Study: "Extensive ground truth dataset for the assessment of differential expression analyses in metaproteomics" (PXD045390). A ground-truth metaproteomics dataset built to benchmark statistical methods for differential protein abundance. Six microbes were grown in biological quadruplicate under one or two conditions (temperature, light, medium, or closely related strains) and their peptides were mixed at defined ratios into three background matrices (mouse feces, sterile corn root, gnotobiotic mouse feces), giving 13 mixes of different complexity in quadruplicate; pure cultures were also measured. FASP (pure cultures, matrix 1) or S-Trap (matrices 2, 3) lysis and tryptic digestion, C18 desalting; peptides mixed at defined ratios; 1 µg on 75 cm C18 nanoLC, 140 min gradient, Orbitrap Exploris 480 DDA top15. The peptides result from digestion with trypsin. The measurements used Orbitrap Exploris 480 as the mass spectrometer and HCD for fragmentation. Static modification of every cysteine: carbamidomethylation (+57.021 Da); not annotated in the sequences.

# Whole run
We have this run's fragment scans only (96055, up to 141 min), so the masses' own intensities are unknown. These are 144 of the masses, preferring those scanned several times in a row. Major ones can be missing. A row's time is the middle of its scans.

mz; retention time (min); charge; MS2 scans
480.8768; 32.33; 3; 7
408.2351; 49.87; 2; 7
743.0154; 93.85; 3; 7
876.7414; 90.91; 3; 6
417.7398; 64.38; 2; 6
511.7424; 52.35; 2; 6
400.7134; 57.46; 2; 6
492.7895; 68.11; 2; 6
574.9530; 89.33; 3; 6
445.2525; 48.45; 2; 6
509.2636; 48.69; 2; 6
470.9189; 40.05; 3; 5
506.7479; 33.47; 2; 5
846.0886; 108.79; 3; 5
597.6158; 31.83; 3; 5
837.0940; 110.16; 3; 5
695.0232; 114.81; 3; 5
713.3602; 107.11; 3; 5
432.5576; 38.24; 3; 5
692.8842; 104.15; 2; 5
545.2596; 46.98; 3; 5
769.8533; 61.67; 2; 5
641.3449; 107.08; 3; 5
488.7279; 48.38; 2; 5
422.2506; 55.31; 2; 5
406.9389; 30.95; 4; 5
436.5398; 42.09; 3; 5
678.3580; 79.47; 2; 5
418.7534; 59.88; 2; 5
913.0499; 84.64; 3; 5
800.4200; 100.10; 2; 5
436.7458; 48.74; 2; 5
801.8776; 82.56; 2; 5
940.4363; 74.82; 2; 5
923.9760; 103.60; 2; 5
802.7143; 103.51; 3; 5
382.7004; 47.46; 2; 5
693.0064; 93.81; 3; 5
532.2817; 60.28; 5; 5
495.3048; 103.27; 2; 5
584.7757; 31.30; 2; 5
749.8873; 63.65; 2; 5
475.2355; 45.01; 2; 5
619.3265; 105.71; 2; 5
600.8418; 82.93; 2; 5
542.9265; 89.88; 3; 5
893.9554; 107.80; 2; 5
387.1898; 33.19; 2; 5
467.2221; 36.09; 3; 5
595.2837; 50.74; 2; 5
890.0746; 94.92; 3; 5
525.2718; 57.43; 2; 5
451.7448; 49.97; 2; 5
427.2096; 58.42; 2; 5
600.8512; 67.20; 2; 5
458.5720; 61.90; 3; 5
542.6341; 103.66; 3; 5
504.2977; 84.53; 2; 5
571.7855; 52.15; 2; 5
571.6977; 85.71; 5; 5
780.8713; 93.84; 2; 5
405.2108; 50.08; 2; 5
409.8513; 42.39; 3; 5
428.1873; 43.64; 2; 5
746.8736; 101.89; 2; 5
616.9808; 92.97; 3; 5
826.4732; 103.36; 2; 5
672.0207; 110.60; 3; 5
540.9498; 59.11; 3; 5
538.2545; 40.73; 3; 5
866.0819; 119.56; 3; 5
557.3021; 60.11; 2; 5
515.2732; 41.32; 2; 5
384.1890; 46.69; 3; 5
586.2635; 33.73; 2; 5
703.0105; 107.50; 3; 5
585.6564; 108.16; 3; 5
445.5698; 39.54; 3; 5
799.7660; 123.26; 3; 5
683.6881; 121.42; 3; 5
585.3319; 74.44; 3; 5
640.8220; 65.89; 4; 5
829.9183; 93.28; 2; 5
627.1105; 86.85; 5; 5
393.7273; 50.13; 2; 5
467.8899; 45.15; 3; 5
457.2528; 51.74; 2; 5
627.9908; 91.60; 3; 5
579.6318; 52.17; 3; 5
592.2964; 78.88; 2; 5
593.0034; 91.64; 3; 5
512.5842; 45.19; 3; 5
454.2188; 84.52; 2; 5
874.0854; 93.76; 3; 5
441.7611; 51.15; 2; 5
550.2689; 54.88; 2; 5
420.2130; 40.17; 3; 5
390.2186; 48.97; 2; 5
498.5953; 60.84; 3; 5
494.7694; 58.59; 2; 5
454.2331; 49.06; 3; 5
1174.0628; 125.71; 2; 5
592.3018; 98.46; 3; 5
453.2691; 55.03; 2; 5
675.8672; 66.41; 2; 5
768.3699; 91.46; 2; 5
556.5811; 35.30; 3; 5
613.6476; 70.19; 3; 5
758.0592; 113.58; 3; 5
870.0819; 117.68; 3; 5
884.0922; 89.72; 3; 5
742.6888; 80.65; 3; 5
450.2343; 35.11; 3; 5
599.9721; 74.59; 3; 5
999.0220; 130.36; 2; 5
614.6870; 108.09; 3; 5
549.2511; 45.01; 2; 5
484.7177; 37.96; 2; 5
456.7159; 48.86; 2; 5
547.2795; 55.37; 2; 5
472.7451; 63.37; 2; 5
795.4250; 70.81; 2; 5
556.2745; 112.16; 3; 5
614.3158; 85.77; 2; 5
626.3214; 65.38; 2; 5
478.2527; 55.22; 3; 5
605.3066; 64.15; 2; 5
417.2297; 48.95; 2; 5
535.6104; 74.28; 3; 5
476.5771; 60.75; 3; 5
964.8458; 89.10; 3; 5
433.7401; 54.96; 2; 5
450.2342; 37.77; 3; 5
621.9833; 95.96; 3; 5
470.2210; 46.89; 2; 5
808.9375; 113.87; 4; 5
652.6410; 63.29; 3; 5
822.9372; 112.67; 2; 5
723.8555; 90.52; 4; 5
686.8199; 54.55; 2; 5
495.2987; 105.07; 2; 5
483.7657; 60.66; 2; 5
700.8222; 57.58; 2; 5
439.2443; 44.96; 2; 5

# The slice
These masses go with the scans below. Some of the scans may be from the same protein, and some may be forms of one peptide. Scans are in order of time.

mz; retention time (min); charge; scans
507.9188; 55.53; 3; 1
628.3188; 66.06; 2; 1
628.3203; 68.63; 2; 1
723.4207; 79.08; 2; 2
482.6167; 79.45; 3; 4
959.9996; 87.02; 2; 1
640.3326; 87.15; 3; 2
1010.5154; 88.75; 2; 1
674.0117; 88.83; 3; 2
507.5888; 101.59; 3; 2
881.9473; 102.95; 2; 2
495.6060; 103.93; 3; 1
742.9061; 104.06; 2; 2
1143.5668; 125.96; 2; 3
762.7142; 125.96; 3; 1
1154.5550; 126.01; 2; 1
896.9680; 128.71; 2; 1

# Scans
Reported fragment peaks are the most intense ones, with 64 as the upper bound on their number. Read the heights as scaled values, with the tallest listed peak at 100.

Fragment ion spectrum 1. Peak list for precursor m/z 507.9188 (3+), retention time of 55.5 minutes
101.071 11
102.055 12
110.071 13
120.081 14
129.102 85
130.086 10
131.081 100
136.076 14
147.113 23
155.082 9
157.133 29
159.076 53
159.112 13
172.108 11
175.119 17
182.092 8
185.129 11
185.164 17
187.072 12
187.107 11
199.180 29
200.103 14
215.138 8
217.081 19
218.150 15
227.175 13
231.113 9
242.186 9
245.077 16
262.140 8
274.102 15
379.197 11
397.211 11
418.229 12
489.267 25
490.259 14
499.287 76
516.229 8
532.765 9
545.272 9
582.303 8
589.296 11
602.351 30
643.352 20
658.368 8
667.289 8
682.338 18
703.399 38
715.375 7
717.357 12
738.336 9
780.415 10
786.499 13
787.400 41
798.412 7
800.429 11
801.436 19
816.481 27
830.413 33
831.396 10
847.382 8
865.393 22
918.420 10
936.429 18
Match: no reliable match
Several fragments fit a peptide of similar m/z: QALTLAAEAK, charge 2, m/z 508.29; its peaks: y1 147.113, b2 200.103, y2 218.150, y4 418.229, y5 489.267, y6 602.351, y7 703.399, y8 816.481

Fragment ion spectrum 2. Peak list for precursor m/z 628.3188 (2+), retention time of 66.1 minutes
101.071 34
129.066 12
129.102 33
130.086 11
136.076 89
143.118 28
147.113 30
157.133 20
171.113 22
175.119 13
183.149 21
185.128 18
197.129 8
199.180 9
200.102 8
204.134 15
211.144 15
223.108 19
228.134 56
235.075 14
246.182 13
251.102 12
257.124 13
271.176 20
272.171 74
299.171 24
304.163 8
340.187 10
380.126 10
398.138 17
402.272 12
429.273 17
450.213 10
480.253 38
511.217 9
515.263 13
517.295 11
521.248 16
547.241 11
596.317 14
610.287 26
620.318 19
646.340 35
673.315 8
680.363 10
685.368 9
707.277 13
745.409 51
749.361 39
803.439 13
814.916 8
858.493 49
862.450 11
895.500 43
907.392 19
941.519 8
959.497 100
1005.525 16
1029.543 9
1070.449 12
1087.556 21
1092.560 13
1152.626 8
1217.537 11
Match: YSM[+15.9949]LVEDGVVK (99%)
From: Glutathione-dependent peroxiredoxin (RL1037, Q1MKH1, Rhizobium johnstonii)
Labelled peaks:
* 129.102 = y1-18
* 130.086 = y1-17
* 136.076 = Imm-Y
* 147.113 = y1
* 223.108 = a2
* 246.182 = y2
* 251.102 = b2
* 380.126 = b3-18
* 398.138 = b3
* 402.272 = y4
* 511.217 = b4
* 517.295 = y5
* 596.317 = precursor-64^2+
* 610.287 = b5
* 646.340 = y6
* 745.409 = y7
* 858.493 = y8
* 1005.525 = y9
* 1092.560 = y10

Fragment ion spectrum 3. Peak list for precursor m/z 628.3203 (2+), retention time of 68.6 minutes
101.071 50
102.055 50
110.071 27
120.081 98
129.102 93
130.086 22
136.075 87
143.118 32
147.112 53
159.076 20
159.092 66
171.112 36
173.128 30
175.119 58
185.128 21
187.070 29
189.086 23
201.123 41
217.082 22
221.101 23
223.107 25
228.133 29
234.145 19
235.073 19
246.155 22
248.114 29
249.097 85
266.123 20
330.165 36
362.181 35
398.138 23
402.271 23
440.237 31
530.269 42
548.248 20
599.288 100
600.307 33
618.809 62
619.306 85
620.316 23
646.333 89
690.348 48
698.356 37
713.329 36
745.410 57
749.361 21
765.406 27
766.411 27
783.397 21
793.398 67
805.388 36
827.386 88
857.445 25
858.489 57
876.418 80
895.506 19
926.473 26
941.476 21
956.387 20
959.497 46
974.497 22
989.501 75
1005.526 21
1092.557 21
The same precursor as scan 2, but 3 min later. Recurring here: scan 2's b3, y1, y4, y6, y7, y8, y9 and y10.
Match: YSM[+15.9949]LVEDGVVK (90%)
From: Glutathione-dependent peroxiredoxin (RL1037, Q1MKH1, Rhizobium johnstonii)
Labelled peaks:
* 102.055 = Imm-E
* 129.102 = y1-18
* 130.086 = y1-17
* 136.075 = Imm-Y
* 147.112 = y1
* 223.107 = a2
* 398.138 = b3
* 402.271 = y4
* 619.306 = precursor-18^2+
* 646.333 = y6
* 745.410 = y7
* 858.489 = y8
* 1005.526 = y9
* 1092.557 = y10

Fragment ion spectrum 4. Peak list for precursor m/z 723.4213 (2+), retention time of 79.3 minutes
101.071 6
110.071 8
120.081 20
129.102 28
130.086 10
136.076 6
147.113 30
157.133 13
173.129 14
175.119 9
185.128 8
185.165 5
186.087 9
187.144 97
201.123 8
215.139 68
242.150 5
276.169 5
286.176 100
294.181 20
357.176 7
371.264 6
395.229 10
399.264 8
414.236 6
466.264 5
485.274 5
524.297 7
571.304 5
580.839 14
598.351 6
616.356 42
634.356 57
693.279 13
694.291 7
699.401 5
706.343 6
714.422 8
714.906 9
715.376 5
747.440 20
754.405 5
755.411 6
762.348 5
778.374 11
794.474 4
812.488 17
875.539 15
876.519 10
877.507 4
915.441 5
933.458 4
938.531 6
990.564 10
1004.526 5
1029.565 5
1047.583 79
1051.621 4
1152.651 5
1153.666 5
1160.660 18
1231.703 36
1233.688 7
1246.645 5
Match: TIAIGDKLPAATFK (99%)
From: Glutathione-dependent peroxiredoxin (RL1037, Q1MKH1, Rhizobium johnstonii)
Labelled peaks:
* 120.081 = Imm-F
* 129.102 = y1-18
* 130.086 = y1-17
* 147.113 = y1
* 157.133 = int. IA-28
* 185.128 = int. IA
* 187.144 = a2
* 215.139 = b2
* 242.150 = int. AIG
* 276.169 = y2-18
* 286.176 = b3
* 294.181 = y2
* 357.176 = int. AIGD
* 371.264 = a4
* 395.229 = y3
* 399.264 = b4
* 414.236 = int. IGDK
* 466.264 = y4
* 524.297 = y10^2+
* 571.304 = b6
* 580.839 = y11^2+
* 616.356 = y12^2+
* 634.356 = y6
* 699.401 = b7
* 714.422 = precursor-18^2+
* 714.906 = precursor-17^2+
* 747.440 = y7
* 794.474 = b8-18
* 812.488 = b8
* 875.539 = y8
* 990.564 = y9
* 1029.565 = y10-18
* 1047.583 = y10
* 1051.621 = b11
* 1152.651 = b12
* 1160.660 = y11
* 1231.703 = y12

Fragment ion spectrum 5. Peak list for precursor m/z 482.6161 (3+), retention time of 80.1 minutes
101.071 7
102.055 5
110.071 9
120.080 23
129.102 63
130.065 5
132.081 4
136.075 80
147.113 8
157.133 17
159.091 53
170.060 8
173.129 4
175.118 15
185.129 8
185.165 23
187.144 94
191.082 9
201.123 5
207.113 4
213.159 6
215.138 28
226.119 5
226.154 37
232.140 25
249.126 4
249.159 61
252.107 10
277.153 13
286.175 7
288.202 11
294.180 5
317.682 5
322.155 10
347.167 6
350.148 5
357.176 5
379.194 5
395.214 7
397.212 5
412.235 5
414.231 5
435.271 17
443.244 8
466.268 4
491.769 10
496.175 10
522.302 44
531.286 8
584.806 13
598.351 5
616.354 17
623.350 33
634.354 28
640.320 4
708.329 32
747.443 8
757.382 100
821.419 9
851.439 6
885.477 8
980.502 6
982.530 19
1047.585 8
The same neutral mass as scan 4, in a different charge state. The peaks in common include that scan's b3, y1, y2, y4, y6, y7, y10 and y12^2+.
Match: TIAIGDKLPAATFK (99%)
From: Glutathione-dependent peroxiredoxin (RL1037, Q1MKH1, Rhizobium johnstonii)
Labelled peaks:
* 120.080 = Imm-F
* 129.102 = y1-18
* 147.113 = y1
* 187.144 = a2
* 215.138 = b2
* 277.153 = y2-17
* 286.175 = b3
* 294.180 = y2
* 317.682 = y6^2+
* 357.176 = int. AIGD
* 414.231 = int. IGDK
* 466.268 = y4
* 616.354 = y12^2+
* 634.354 = y6
* 747.443 = y7
* 1047.585 = y10
Probable co-eluting peptide: LYWPKPEALDGR, charge 3, m/z 482.26; its peaks: y1 175.118, y2 232.140, y3 347.167, y5 531.286, y7 757.382, y8 885.477, y9 982.530

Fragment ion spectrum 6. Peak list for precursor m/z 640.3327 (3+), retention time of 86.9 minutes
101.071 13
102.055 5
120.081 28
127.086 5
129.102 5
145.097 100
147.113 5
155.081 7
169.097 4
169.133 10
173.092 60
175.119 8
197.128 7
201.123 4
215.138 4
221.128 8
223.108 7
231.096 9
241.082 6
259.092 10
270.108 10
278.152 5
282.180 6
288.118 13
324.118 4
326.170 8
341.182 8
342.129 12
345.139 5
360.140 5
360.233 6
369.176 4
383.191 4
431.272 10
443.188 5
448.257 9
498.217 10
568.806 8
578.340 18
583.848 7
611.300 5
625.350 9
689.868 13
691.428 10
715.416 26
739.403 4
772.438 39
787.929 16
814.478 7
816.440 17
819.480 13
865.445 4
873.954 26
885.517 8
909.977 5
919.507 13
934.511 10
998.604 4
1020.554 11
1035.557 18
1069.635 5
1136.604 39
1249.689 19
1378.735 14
Match: TADGPVEITTDQLFAGKR (99%)
From: Glutathione-dependent peroxiredoxin (RL1037, Q1MKH1, Rhizobium johnstonii)
Labelled peaks:
* 101.071 = Imm-Q
* 102.055 = Imm-E
* 120.081 = Imm-F
* 145.097 = a2
* 155.081 = b2-18
* 169.133 = int. PV-28
* 173.092 = b2
* 175.119 = y1
* 197.128 = int. PV
* 215.138 = int. IT
* 270.108 = b3-18
* 288.118 = b3
* 326.170 = int. PVE
* 345.139 = b4
* 360.233 = y3
* 369.176 = int. DGPV
* 383.191 = int. GPVE
* 431.272 = y4
* 568.806 = y10^2+
* 578.340 = y5
* 625.350 = y11^2+
* 689.868 = y12^2+
* 691.428 = y6
* 739.403 = y13^2+
* 787.929 = y14^2+
* 816.440 = y15^2+
* 819.480 = y7
* 865.445 = y16-17^2+
* 873.954 = y16^2+
* 934.511 = y8
* 1035.557 = y9
* 1136.604 = y10
* 1249.689 = y11
* 1378.735 = y12
Probable co-eluting peptide: IPALAVAQVAAGAK, charge 2, m/z 640.39; its peaks: y1 147.113, b3 282.180, y9 814.478, y10 885.517, y11 998.604, y12 1069.635

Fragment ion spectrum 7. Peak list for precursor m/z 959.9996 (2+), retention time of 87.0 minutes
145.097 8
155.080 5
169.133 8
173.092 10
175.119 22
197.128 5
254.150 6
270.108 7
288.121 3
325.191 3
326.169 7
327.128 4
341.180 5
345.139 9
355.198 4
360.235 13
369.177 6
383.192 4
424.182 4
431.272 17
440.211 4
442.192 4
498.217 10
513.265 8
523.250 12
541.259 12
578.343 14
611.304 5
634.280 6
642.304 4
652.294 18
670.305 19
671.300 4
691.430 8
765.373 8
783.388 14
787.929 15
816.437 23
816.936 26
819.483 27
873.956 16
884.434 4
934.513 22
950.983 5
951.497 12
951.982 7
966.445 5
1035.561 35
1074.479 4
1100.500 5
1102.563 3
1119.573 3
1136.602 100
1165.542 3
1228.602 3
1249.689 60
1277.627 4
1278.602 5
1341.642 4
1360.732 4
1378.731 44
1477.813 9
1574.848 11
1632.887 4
Same neutral mass as scan 6, in a different charge state and at about the same time. The peaks in common include that scan's y8, y9, y10, y11, y12, y14^2+, y15^2+ and y16^2+.
Match: TADGPVEITTDQLFAGKR (99%)
From: Glutathione-dependent peroxiredoxin (RL1037, Q1MKH1, Rhizobium johnstonii)
Labelled peaks:
* 145.097 = a2
* 155.080 = b2-18
* 169.133 = int. PV-28
* 173.092 = b2
* 175.119 = y1
* 197.128 = int. PV
* 254.150 = int. GPV
* 270.108 = b3-18
* 288.121 = b3
* 326.169 = int. PVE
* 327.128 = b4-18
* 345.139 = b4
* 360.235 = y3
* 369.177 = int. DGPV
* 383.192 = int. GPVE
* 424.182 = b5-18
* 431.272 = y4
* 442.192 = b5
* 513.265 = a6
* 523.250 = b6-18
* 541.259 = b6
* 578.343 = y5
* 642.304 = a7
* 652.294 = b7-18
* 670.305 = b7
* 691.430 = y6
* 765.373 = b8-18
* 783.388 = b8
* 787.929 = y14^2+
* 816.437 = y15^2+
* 816.936 = y15^2+ isotope
* 819.483 = y7
* 873.956 = y16^2+
* 884.434 = b9
* 934.513 = y8
* 950.983 = precursor-18^2+
* 1035.561 = y9
* 1100.500 = b11
* 1119.573 = y10-17
* 1136.602 = y10
* 1249.689 = y11
* 1341.642 = b13
* 1360.732 = y12-18
* 1378.731 = y12
* 1477.813 = y13
* 1574.848 = y14

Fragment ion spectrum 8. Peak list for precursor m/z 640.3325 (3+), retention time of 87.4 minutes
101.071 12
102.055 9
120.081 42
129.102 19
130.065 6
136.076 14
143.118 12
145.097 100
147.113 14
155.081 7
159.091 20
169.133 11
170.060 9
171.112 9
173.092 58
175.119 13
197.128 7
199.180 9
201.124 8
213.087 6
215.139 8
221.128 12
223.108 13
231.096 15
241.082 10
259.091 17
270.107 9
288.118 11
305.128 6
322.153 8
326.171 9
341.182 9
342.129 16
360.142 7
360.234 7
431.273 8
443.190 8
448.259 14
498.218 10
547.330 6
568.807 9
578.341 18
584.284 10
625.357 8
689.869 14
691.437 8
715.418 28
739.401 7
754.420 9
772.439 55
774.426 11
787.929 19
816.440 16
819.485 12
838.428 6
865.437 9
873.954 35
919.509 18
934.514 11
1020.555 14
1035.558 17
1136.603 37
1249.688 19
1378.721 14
The same precursor as scan 6 and at about the same time. Recurring here: that scan's y10^2+, y11, y12, y12^2+, y13^2+, y14^2+, y15^2+ and y16^2+.
Match: TADGPVEITTDQLFAGKR (99%)
From: Glutathione-dependent peroxiredoxin (RL1037, Q1MKH1, Rhizobium johnstonii)
Labelled peaks:
* 101.071 = Imm-Q
* 102.055 = Imm-E
* 120.081 = Imm-F
* 145.097 = a2
* 155.081 = b2-18
* 169.133 = int. PV-28
* 173.092 = b2
* 175.119 = y1
* 197.128 = int. PV
* 215.139 = int. IT
* 270.107 = b3-18
* 288.118 = b3
* 326.171 = int. PVE
* 360.234 = y3
* 431.273 = y4
* 568.807 = y10^2+
* 578.341 = y5
* 689.869 = y12^2+
* 739.401 = y13^2+
* 787.929 = y14^2+
* 816.440 = y15^2+
* 819.485 = y7
* 865.437 = y16-17^2+
* 873.954 = y16^2+
* 934.514 = y8
* 1035.558 = y9
* 1136.603 = y10
* 1249.688 = y11
* 1378.721 = y12

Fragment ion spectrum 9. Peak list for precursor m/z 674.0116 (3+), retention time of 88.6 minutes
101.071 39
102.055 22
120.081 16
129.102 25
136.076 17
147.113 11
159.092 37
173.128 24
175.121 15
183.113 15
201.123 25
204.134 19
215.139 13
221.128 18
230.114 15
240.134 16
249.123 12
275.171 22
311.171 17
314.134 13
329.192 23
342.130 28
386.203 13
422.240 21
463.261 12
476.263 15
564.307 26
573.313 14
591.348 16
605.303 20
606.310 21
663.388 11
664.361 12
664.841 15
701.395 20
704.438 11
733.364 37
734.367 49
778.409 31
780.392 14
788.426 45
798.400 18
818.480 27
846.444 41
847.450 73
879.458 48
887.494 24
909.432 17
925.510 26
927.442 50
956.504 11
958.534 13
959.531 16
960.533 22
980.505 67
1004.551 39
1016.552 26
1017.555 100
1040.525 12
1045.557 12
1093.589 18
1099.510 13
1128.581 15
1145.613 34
Match: EKTADGPVEITTDQLFAGK (99%)
From: Glutathione-dependent peroxiredoxin (RL1037, Q1MKH1, Rhizobium johnstonii)
Labelled peaks:
* 101.071 = Imm-Q
* 102.055 = a1
* 120.081 = Imm-F
* 129.102 = y1-18
* 147.113 = y1
* 204.134 = y2
* 240.134 = b2-18
* 275.171 = y3
* 422.240 = y4
* 663.388 = y6
* 778.409 = y7
* 780.392 = b8-18
* 798.400 = b8
* 879.458 = y8
* 909.432 = b9-18
* 927.442 = b9
* 980.505 = y9
* 1040.525 = b10
* 1093.589 = y10
Probable co-eluting peptide: VTQGLLQEFGPR, charge 2, m/z 672.87; its peaks: y1 175.121, b2 201.123, y3 329.192, b4 386.203, y4 476.263, y5 605.303, y6 733.364, y7 846.444, y8 959.531, y9 1016.552

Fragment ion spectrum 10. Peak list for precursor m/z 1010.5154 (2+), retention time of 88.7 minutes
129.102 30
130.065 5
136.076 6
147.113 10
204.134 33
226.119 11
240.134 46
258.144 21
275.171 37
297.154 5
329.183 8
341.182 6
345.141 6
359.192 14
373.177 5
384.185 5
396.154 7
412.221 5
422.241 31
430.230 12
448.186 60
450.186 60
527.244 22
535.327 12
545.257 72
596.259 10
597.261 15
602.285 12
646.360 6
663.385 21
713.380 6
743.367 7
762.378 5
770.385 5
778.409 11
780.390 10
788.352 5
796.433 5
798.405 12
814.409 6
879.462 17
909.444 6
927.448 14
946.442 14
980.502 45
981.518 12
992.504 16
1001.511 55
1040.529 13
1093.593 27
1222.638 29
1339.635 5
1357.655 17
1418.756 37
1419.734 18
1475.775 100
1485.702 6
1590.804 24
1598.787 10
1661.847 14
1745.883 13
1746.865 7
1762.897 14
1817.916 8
The same neutral mass as scan 9, at another charge and at about the same time. The peaks in common include that scan's y2, y3, y4, y6, y7, y8, y9 and y10.
Match: EKTADGPVEITTDQLFAGK (99%)
From: Glutathione-dependent peroxiredoxin (RL1037, Q1MKH1, Rhizobium johnstonii)
Labelled peaks:
* 129.102 = y1-18
* 147.113 = y1
* 204.134 = y2
* 240.134 = b2-18
* 258.144 = b2
* 275.171 = y3
* 341.182 = b3-18
* 345.141 = int. TDQ
* 359.192 = b3
* 412.221 = b4-18
* 422.241 = y4
* 430.230 = b4
* 527.244 = b5-18
* 535.327 = y5
* 545.257 = b5
* 602.285 = b6
* 646.360 = y6-17
* 663.385 = y6
* 743.367 = b14^2+
* 778.409 = y7
* 780.390 = b8-18
* 798.405 = b8
* 879.462 = y8
* 909.444 = b9-18
* 927.448 = b9
* 980.502 = y9
* 1001.511 = precursor-18^2+
* 1040.529 = b10
* 1093.593 = y10
* 1222.638 = y11
* 1339.635 = b13-18
* 1357.655 = b13
* 1418.756 = y13
* 1475.775 = y14
* 1485.702 = b14
* 1590.804 = y15
* 1598.787 = b15
* 1661.847 = y16
* 1745.883 = b16
* 1762.897 = y17

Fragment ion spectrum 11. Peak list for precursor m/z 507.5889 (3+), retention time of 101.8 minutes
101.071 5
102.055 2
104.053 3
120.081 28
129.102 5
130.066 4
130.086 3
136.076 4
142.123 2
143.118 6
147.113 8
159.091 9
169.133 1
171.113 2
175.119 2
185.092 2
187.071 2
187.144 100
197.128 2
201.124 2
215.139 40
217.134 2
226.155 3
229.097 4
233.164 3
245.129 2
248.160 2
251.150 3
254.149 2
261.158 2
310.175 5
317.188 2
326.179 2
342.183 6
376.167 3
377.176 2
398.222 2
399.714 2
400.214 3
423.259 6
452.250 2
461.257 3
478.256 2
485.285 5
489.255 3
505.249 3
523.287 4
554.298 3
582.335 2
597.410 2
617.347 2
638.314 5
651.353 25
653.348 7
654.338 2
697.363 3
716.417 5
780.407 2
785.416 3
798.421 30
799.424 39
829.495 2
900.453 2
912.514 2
Match: IHFLADWDAGFTK (99%)
From: Glutathione-dependent peroxiredoxin (RL1037, Q1MKH1, Rhizobium johnstonii)
Labelled peaks:
* 120.081 = Imm-F
* 129.102 = y1-18
* 130.086 = y1-17
* 147.113 = y1
* 159.091 = Imm-W
* 248.160 = y2
* 251.150 = b2
* 398.222 = b3
* 452.250 = y4
* 523.287 = y5
* 582.335 = b5
* 638.314 = y6
* 697.363 = b6
Probable co-eluting peptide: TLFPMLYK, charge 2, m/z 506.78; its peaks: b2 215.139, y2 310.175, y3 423.259, y4 554.298, y5 651.353, y6 798.421

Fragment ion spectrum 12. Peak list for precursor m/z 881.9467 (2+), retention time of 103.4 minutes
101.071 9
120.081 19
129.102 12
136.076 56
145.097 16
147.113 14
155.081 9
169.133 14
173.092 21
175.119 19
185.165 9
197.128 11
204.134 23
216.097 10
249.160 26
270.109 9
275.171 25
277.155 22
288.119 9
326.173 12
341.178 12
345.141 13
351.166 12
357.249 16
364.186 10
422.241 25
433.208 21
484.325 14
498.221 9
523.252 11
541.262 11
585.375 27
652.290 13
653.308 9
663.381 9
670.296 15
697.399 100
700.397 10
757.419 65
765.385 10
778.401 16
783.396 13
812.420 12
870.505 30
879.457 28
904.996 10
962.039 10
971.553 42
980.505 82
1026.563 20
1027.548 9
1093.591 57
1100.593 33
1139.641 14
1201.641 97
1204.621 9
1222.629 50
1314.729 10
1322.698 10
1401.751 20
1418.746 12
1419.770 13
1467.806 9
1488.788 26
Against scan 8, this peptide measures about 156.10 Da lighter. Recurring here: scan 8's b2 and b3. Moved by the same mass: that scan's y3 to 204.134 (y2 here), y4 to 275.171 (y3 here), y5 to 422.241 (y4 here), y7 to 663.381 (y6 here), y8 to 778.401 (y7 here).
Match: TADGPVEITTDQLFAGK (99%)
From: Glutathione-dependent peroxiredoxin (RL1037, Q1MKH1, Rhizobium johnstonii)
Labelled peaks:
* 101.071 = Imm-Q
* 120.081 = Imm-F
* 129.102 = y1-18
* 145.097 = a2
* 147.113 = y1
* 155.081 = b2-18
* 173.092 = b2
* 204.134 = y2
* 270.109 = b3-18
* 275.171 = y3
* 288.119 = b3
* 326.173 = int. PVE
* 345.141 = b4
* 422.241 = y4
* 523.252 = b6-18
* 541.262 = b6
* 652.290 = b7-18
* 663.381 = y6
* 670.296 = b7
* 765.385 = b8-18
* 778.401 = y7
* 783.396 = b8
* 879.457 = y8
* 980.505 = y9
* 1093.591 = y10
* 1204.621 = y11-18
* 1222.629 = y11
* 1418.746 = y13
Probable co-eluting peptide: SAGYDTQLGGNIGTAVLTLDPPKAER, charge 3, m/z 882.12; its peaks: y1 175.119, b3 216.097, y6 697.399, y7 812.420, y9 1026.563, y10 1139.641, y14 1467.806

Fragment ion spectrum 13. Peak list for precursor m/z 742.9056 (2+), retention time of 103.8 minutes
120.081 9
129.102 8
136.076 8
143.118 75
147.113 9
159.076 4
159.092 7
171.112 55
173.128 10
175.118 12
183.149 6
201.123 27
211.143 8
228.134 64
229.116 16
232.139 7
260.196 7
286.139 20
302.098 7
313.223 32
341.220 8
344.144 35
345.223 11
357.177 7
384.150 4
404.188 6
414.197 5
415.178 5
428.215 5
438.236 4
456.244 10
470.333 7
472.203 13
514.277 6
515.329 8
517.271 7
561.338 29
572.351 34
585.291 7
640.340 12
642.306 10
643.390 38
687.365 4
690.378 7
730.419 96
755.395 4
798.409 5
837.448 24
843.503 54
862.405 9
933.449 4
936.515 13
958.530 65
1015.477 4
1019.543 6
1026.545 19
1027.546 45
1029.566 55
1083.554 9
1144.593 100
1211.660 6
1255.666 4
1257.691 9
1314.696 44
Match: AVGLDADLSAGGLGLR (99%)
From: Glutathione-dependent peroxiredoxin (RL1037, Q1MKH1, Rhizobium johnstonii)
Labelled peaks:
* 143.118 = a2
* 171.112 = b2
* 173.128 = int. LS-28
* 175.118 = y1
* 201.123 = int. LS
* 228.134 = b3
* 229.116 = int. LD
* 286.139 = int. GLD
* 302.098 = int. DAD
* 313.223 = a4
* 341.220 = b4
* 345.223 = y3
* 357.177 = int. GLDA
* 438.236 = b5-18
* 456.244 = b5
* 515.329 = y5
* 572.351 = y6
* 642.306 = b7
* 643.390 = y7
* 730.419 = y8
* 755.395 = b8
* 843.503 = y9
* 958.530 = y10
* 1029.566 = y11
* 1144.593 = y12
* 1314.696 = y14
Probable co-eluting peptide: GTDGAM[+15.9949]VFEPGFLK, charge 2, m/z 742.86; its peaks: y1 147.113, b2 159.076, y2 260.196, y5 561.338, y6 690.378, y7 837.448, y8 936.515, y9 1083.554

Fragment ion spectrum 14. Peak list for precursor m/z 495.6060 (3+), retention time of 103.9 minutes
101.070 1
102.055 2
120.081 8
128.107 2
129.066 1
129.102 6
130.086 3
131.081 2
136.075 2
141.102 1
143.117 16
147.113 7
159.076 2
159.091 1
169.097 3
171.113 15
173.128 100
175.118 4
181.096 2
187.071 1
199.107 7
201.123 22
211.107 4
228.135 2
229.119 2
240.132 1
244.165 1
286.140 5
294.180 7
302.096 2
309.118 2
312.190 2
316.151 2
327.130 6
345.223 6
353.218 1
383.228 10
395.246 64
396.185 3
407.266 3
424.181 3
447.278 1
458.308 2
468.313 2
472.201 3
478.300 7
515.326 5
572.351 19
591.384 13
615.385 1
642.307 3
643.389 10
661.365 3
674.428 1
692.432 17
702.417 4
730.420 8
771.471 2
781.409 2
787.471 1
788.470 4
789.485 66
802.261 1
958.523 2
Same neutral mass as scan 13, at another charge and at about the same time. Recurring here: that scan's b7, y1, y3, y5, y6, y7, y8 and y10.
Match: AVGLDADLSAGGLGLR (99%)
From: Glutathione-dependent peroxiredoxin (RL1037, Q1MKH1, Rhizobium johnstonii)
Labelled peaks:
* 143.117 = a2
* 171.113 = b2
* 175.118 = y1
* 228.135 = b3
* 345.223 = y3
* 458.308 = y4
* 515.326 = y5
* 572.351 = y6
* 642.307 = b7
* 643.389 = y7
* 730.420 = y8
* 958.523 = y10
Probable co-eluting peptide: SIPTLAIFK, charge 2, m/z 495.30; its peaks: y1 147.113, b2 201.123, y2 294.180, y3 407.266, y4 478.300, y5 591.384, y6 692.432, y7 789.485

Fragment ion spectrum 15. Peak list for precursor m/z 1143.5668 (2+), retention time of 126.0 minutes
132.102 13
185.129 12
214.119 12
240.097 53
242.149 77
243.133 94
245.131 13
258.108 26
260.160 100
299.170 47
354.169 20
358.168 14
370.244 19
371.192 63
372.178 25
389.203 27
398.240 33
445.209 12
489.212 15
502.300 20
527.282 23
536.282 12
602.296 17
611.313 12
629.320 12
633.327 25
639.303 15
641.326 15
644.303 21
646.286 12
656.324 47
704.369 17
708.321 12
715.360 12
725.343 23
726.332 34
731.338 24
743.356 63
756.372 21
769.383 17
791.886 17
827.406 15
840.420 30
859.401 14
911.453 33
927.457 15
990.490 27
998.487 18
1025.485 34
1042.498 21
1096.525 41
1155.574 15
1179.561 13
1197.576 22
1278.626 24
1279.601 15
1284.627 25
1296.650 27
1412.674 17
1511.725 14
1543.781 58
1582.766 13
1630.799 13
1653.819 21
Match: ALNVEESPGQATVSGAAAMLEQL (99%)
From: Glutathione-dependent peroxiredoxin (RL1037, Q1MKH1, Rhizobium johnstonii)
Labelled peaks:
* 132.102 = y1
* 185.129 = b2
* 214.119 = int. NV
* 240.097 = int. EQ-18
* 242.149 = y2-18
* 243.133 = y2-17
* 245.131 = int. ML
* 258.108 = int. EQ
* 260.160 = y2
* 299.170 = b3
* 370.244 = a4
* 371.192 = y3-18
* 372.178 = y3-17
* 389.203 = y3
* 398.240 = b4
* 445.209 = int. AMLE
* 527.282 = b5
* 633.327 = y5
* 639.303 = b6-17
* 656.324 = b6
* 704.369 = y6
* 715.360 = a7
* 725.343 = b7-18
* 726.332 = b7-17
* 743.356 = b7
* 990.490 = y10
* 1025.485 = b10
* 1096.525 = b11
* 1179.561 = b12-18
* 1197.576 = b12
* 1278.626 = b13-18
* 1279.601 = b13-17
* 1296.650 = b13
* 1511.725 = b16
* 1543.781 = y16
* 1582.766 = b17
* 1630.799 = y17
* 1653.819 = b18

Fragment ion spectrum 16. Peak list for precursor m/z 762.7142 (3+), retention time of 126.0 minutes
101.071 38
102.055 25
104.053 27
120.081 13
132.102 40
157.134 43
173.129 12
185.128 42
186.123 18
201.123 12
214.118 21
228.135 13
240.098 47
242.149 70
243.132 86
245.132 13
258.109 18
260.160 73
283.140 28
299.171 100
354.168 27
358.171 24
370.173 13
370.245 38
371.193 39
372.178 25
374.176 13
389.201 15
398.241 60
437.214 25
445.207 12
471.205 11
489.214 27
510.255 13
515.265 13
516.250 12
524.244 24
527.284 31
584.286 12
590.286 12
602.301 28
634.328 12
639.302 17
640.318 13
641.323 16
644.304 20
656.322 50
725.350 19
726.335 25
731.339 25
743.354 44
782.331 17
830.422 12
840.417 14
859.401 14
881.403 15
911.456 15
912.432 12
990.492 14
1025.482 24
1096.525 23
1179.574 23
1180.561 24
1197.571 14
The same neutral mass as scan 15, in a different charge state and at about the same time. Shared peaks include scan 15's b7, b10, b11, b12, y1, y2, y3 and y10.
Match: ALNVEESPGQATVSGAAAMLEQL (99%)
From: Glutathione-dependent peroxiredoxin (RL1037, Q1MKH1, Rhizobium johnstonii)
Labelled peaks:
* 101.071 = Imm-Q
* 102.055 = Imm-E
* 104.053 = Imm-M
* 132.102 = y1
* 157.134 = a2
* 173.129 = int. TV-28
* 185.128 = b2
* 186.123 = int. NV-28
* 201.123 = int. TV
* 214.118 = int. NV
* 228.135 = int. LN
* 240.098 = int. EQ-18
* 242.149 = y2-18
* 243.132 = y2-17
* 245.132 = int. ML
* 258.109 = int. EQ
* 260.160 = y2
* 283.140 = int. PGQ
* 299.171 = b3
* 358.171 = int. GQAT
* 370.173 = int. SPGQ
* 370.245 = a4
* 371.193 = y3-18
* 372.178 = y3-17
* 374.176 = int. MLE
* 389.201 = y3
* 398.241 = b4
* 510.255 = b5-17
* 527.284 = b5
* 639.302 = b6-17
* 656.322 = b6
* 725.350 = b7-18
* 726.335 = b7-17
* 743.354 = b7
* 840.417 = b8
* 990.492 = y10
* 1025.482 = b10
* 1096.525 = b11
* 1179.574 = b12-18
* 1180.561 = b12-17
* 1197.571 = b12

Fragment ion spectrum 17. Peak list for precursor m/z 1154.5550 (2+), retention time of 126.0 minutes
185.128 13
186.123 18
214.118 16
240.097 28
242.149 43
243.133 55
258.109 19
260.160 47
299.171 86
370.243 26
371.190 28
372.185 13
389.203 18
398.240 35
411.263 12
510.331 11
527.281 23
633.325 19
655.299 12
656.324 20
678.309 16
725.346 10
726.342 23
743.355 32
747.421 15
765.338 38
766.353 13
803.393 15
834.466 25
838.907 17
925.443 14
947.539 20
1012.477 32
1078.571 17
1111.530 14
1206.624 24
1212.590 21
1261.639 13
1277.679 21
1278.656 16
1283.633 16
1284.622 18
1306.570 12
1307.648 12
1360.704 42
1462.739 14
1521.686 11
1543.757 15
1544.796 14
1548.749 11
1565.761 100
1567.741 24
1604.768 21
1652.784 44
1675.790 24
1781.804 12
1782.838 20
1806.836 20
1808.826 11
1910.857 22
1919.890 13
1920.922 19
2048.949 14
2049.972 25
Match: not identified

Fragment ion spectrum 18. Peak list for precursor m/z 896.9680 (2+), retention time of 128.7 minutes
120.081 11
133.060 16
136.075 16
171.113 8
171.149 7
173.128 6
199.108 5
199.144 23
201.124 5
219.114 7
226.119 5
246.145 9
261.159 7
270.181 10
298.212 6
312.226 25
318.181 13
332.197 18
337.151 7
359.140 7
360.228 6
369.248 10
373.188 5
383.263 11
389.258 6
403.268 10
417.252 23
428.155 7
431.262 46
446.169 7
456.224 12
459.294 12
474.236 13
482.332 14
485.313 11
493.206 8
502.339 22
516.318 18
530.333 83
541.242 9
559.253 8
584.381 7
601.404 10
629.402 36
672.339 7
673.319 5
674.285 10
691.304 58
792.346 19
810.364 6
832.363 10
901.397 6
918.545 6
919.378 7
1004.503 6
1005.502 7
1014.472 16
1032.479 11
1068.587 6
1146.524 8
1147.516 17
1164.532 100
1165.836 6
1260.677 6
Match: VVLFAVPGAFTPTCSLN (99%)
From: Glutathione-dependent peroxiredoxin (RL1037, Q1MKH1, Rhizobium johnstonii)
Labelled peaks:
* 120.081 = Imm-F
* 133.060 = y1
* 171.113 = int. AV
* 171.149 = a2
* 173.128 = int. SL-28
* 199.108 = int. TP
* 199.144 = b2
* 201.124 = int. SL
* 219.114 = int. FA
* 226.119 = int. PGA
* 246.145 = y2
* 261.159 = int. LF
* 312.226 = b3
* 318.181 = int. FAV
* 332.197 = int. LFA
* 359.140 = int. PTC
* 360.228 = int. VLF
* 373.188 = int. PGAF
* 431.262 = int. VLFA
* 446.169 = int. PTCS
* 459.294 = b4
* 474.236 = int. PGAFT
* 493.206 = y4
* 502.339 = a5
* 530.333 = b5
* 559.253 = int. PTCSL
* 601.404 = a6
* 629.402 = b6
* 674.285 = y6-17
* 691.304 = y6
* 792.346 = y7
* 1146.524 = y11-18
* 1147.516 = y11-17
* 1164.532 = y11

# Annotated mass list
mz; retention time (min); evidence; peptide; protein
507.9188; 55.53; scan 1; unknown; -
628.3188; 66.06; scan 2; YSM[+15.9949]LVEDGVVK; Glutathione-dependent peroxiredoxin (Q1MKH1)
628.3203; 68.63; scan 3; YSM[+15.9949]LVEDGVVK; Glutathione-dependent peroxiredoxin (Q1MKH1)
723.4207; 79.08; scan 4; TIAIGDKLPAATFK; Glutathione-dependent peroxiredoxin (Q1MKH1)
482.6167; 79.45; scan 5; TIAIGDKLPAATFK; Glutathione-dependent peroxiredoxin (Q1MKH1)
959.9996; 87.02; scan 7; TADGPVEITTDQLFAGKR; Glutathione-dependent peroxiredoxin (Q1MKH1)
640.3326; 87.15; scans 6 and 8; TADGPVEITTDQLFAGKR; Glutathione-dependent peroxiredoxin (Q1MKH1)
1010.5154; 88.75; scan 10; EKTADGPVEITTDQLFAGK; Glutathione-dependent peroxiredoxin (Q1MKH1)
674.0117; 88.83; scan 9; EKTADGPVEITTDQLFAGK; Glutathione-dependent peroxiredoxin (Q1MKH1)
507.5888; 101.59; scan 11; IHFLADWDAGFTK; Glutathione-dependent peroxiredoxin (Q1MKH1)
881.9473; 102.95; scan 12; TADGPVEITTDQLFAGK; Glutathione-dependent peroxiredoxin (Q1MKH1)
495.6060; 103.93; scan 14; AVGLDADLSAGGLGLR; Glutathione-dependent peroxiredoxin (Q1MKH1)
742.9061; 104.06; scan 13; AVGLDADLSAGGLGLR; Glutathione-dependent peroxiredoxin (Q1MKH1)
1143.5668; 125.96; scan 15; ALNVEESPGQATVSGAAAMLEQL; Glutathione-dependent peroxiredoxin (Q1MKH1)
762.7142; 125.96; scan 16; ALNVEESPGQATVSGAAAMLEQL; Glutathione-dependent peroxiredoxin (Q1MKH1)
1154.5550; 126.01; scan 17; unknown; -
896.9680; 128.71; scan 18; VVLFAVPGAFTPTCSLN; Glutathione-dependent peroxiredoxin (Q1MKH1)

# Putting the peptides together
- Scans 2, 3, 4, 5, 6, 7, 8, 9, 10, 11, 12, 13, 14, 15, 16 and 18: 9 peptides of Glutathione-dependent peroxiredoxin (RL1037, Q1MKH1, Rhizobium johnstonii). These scans cover residues 2-52, 96-124 and 128-161 of its 161 residues.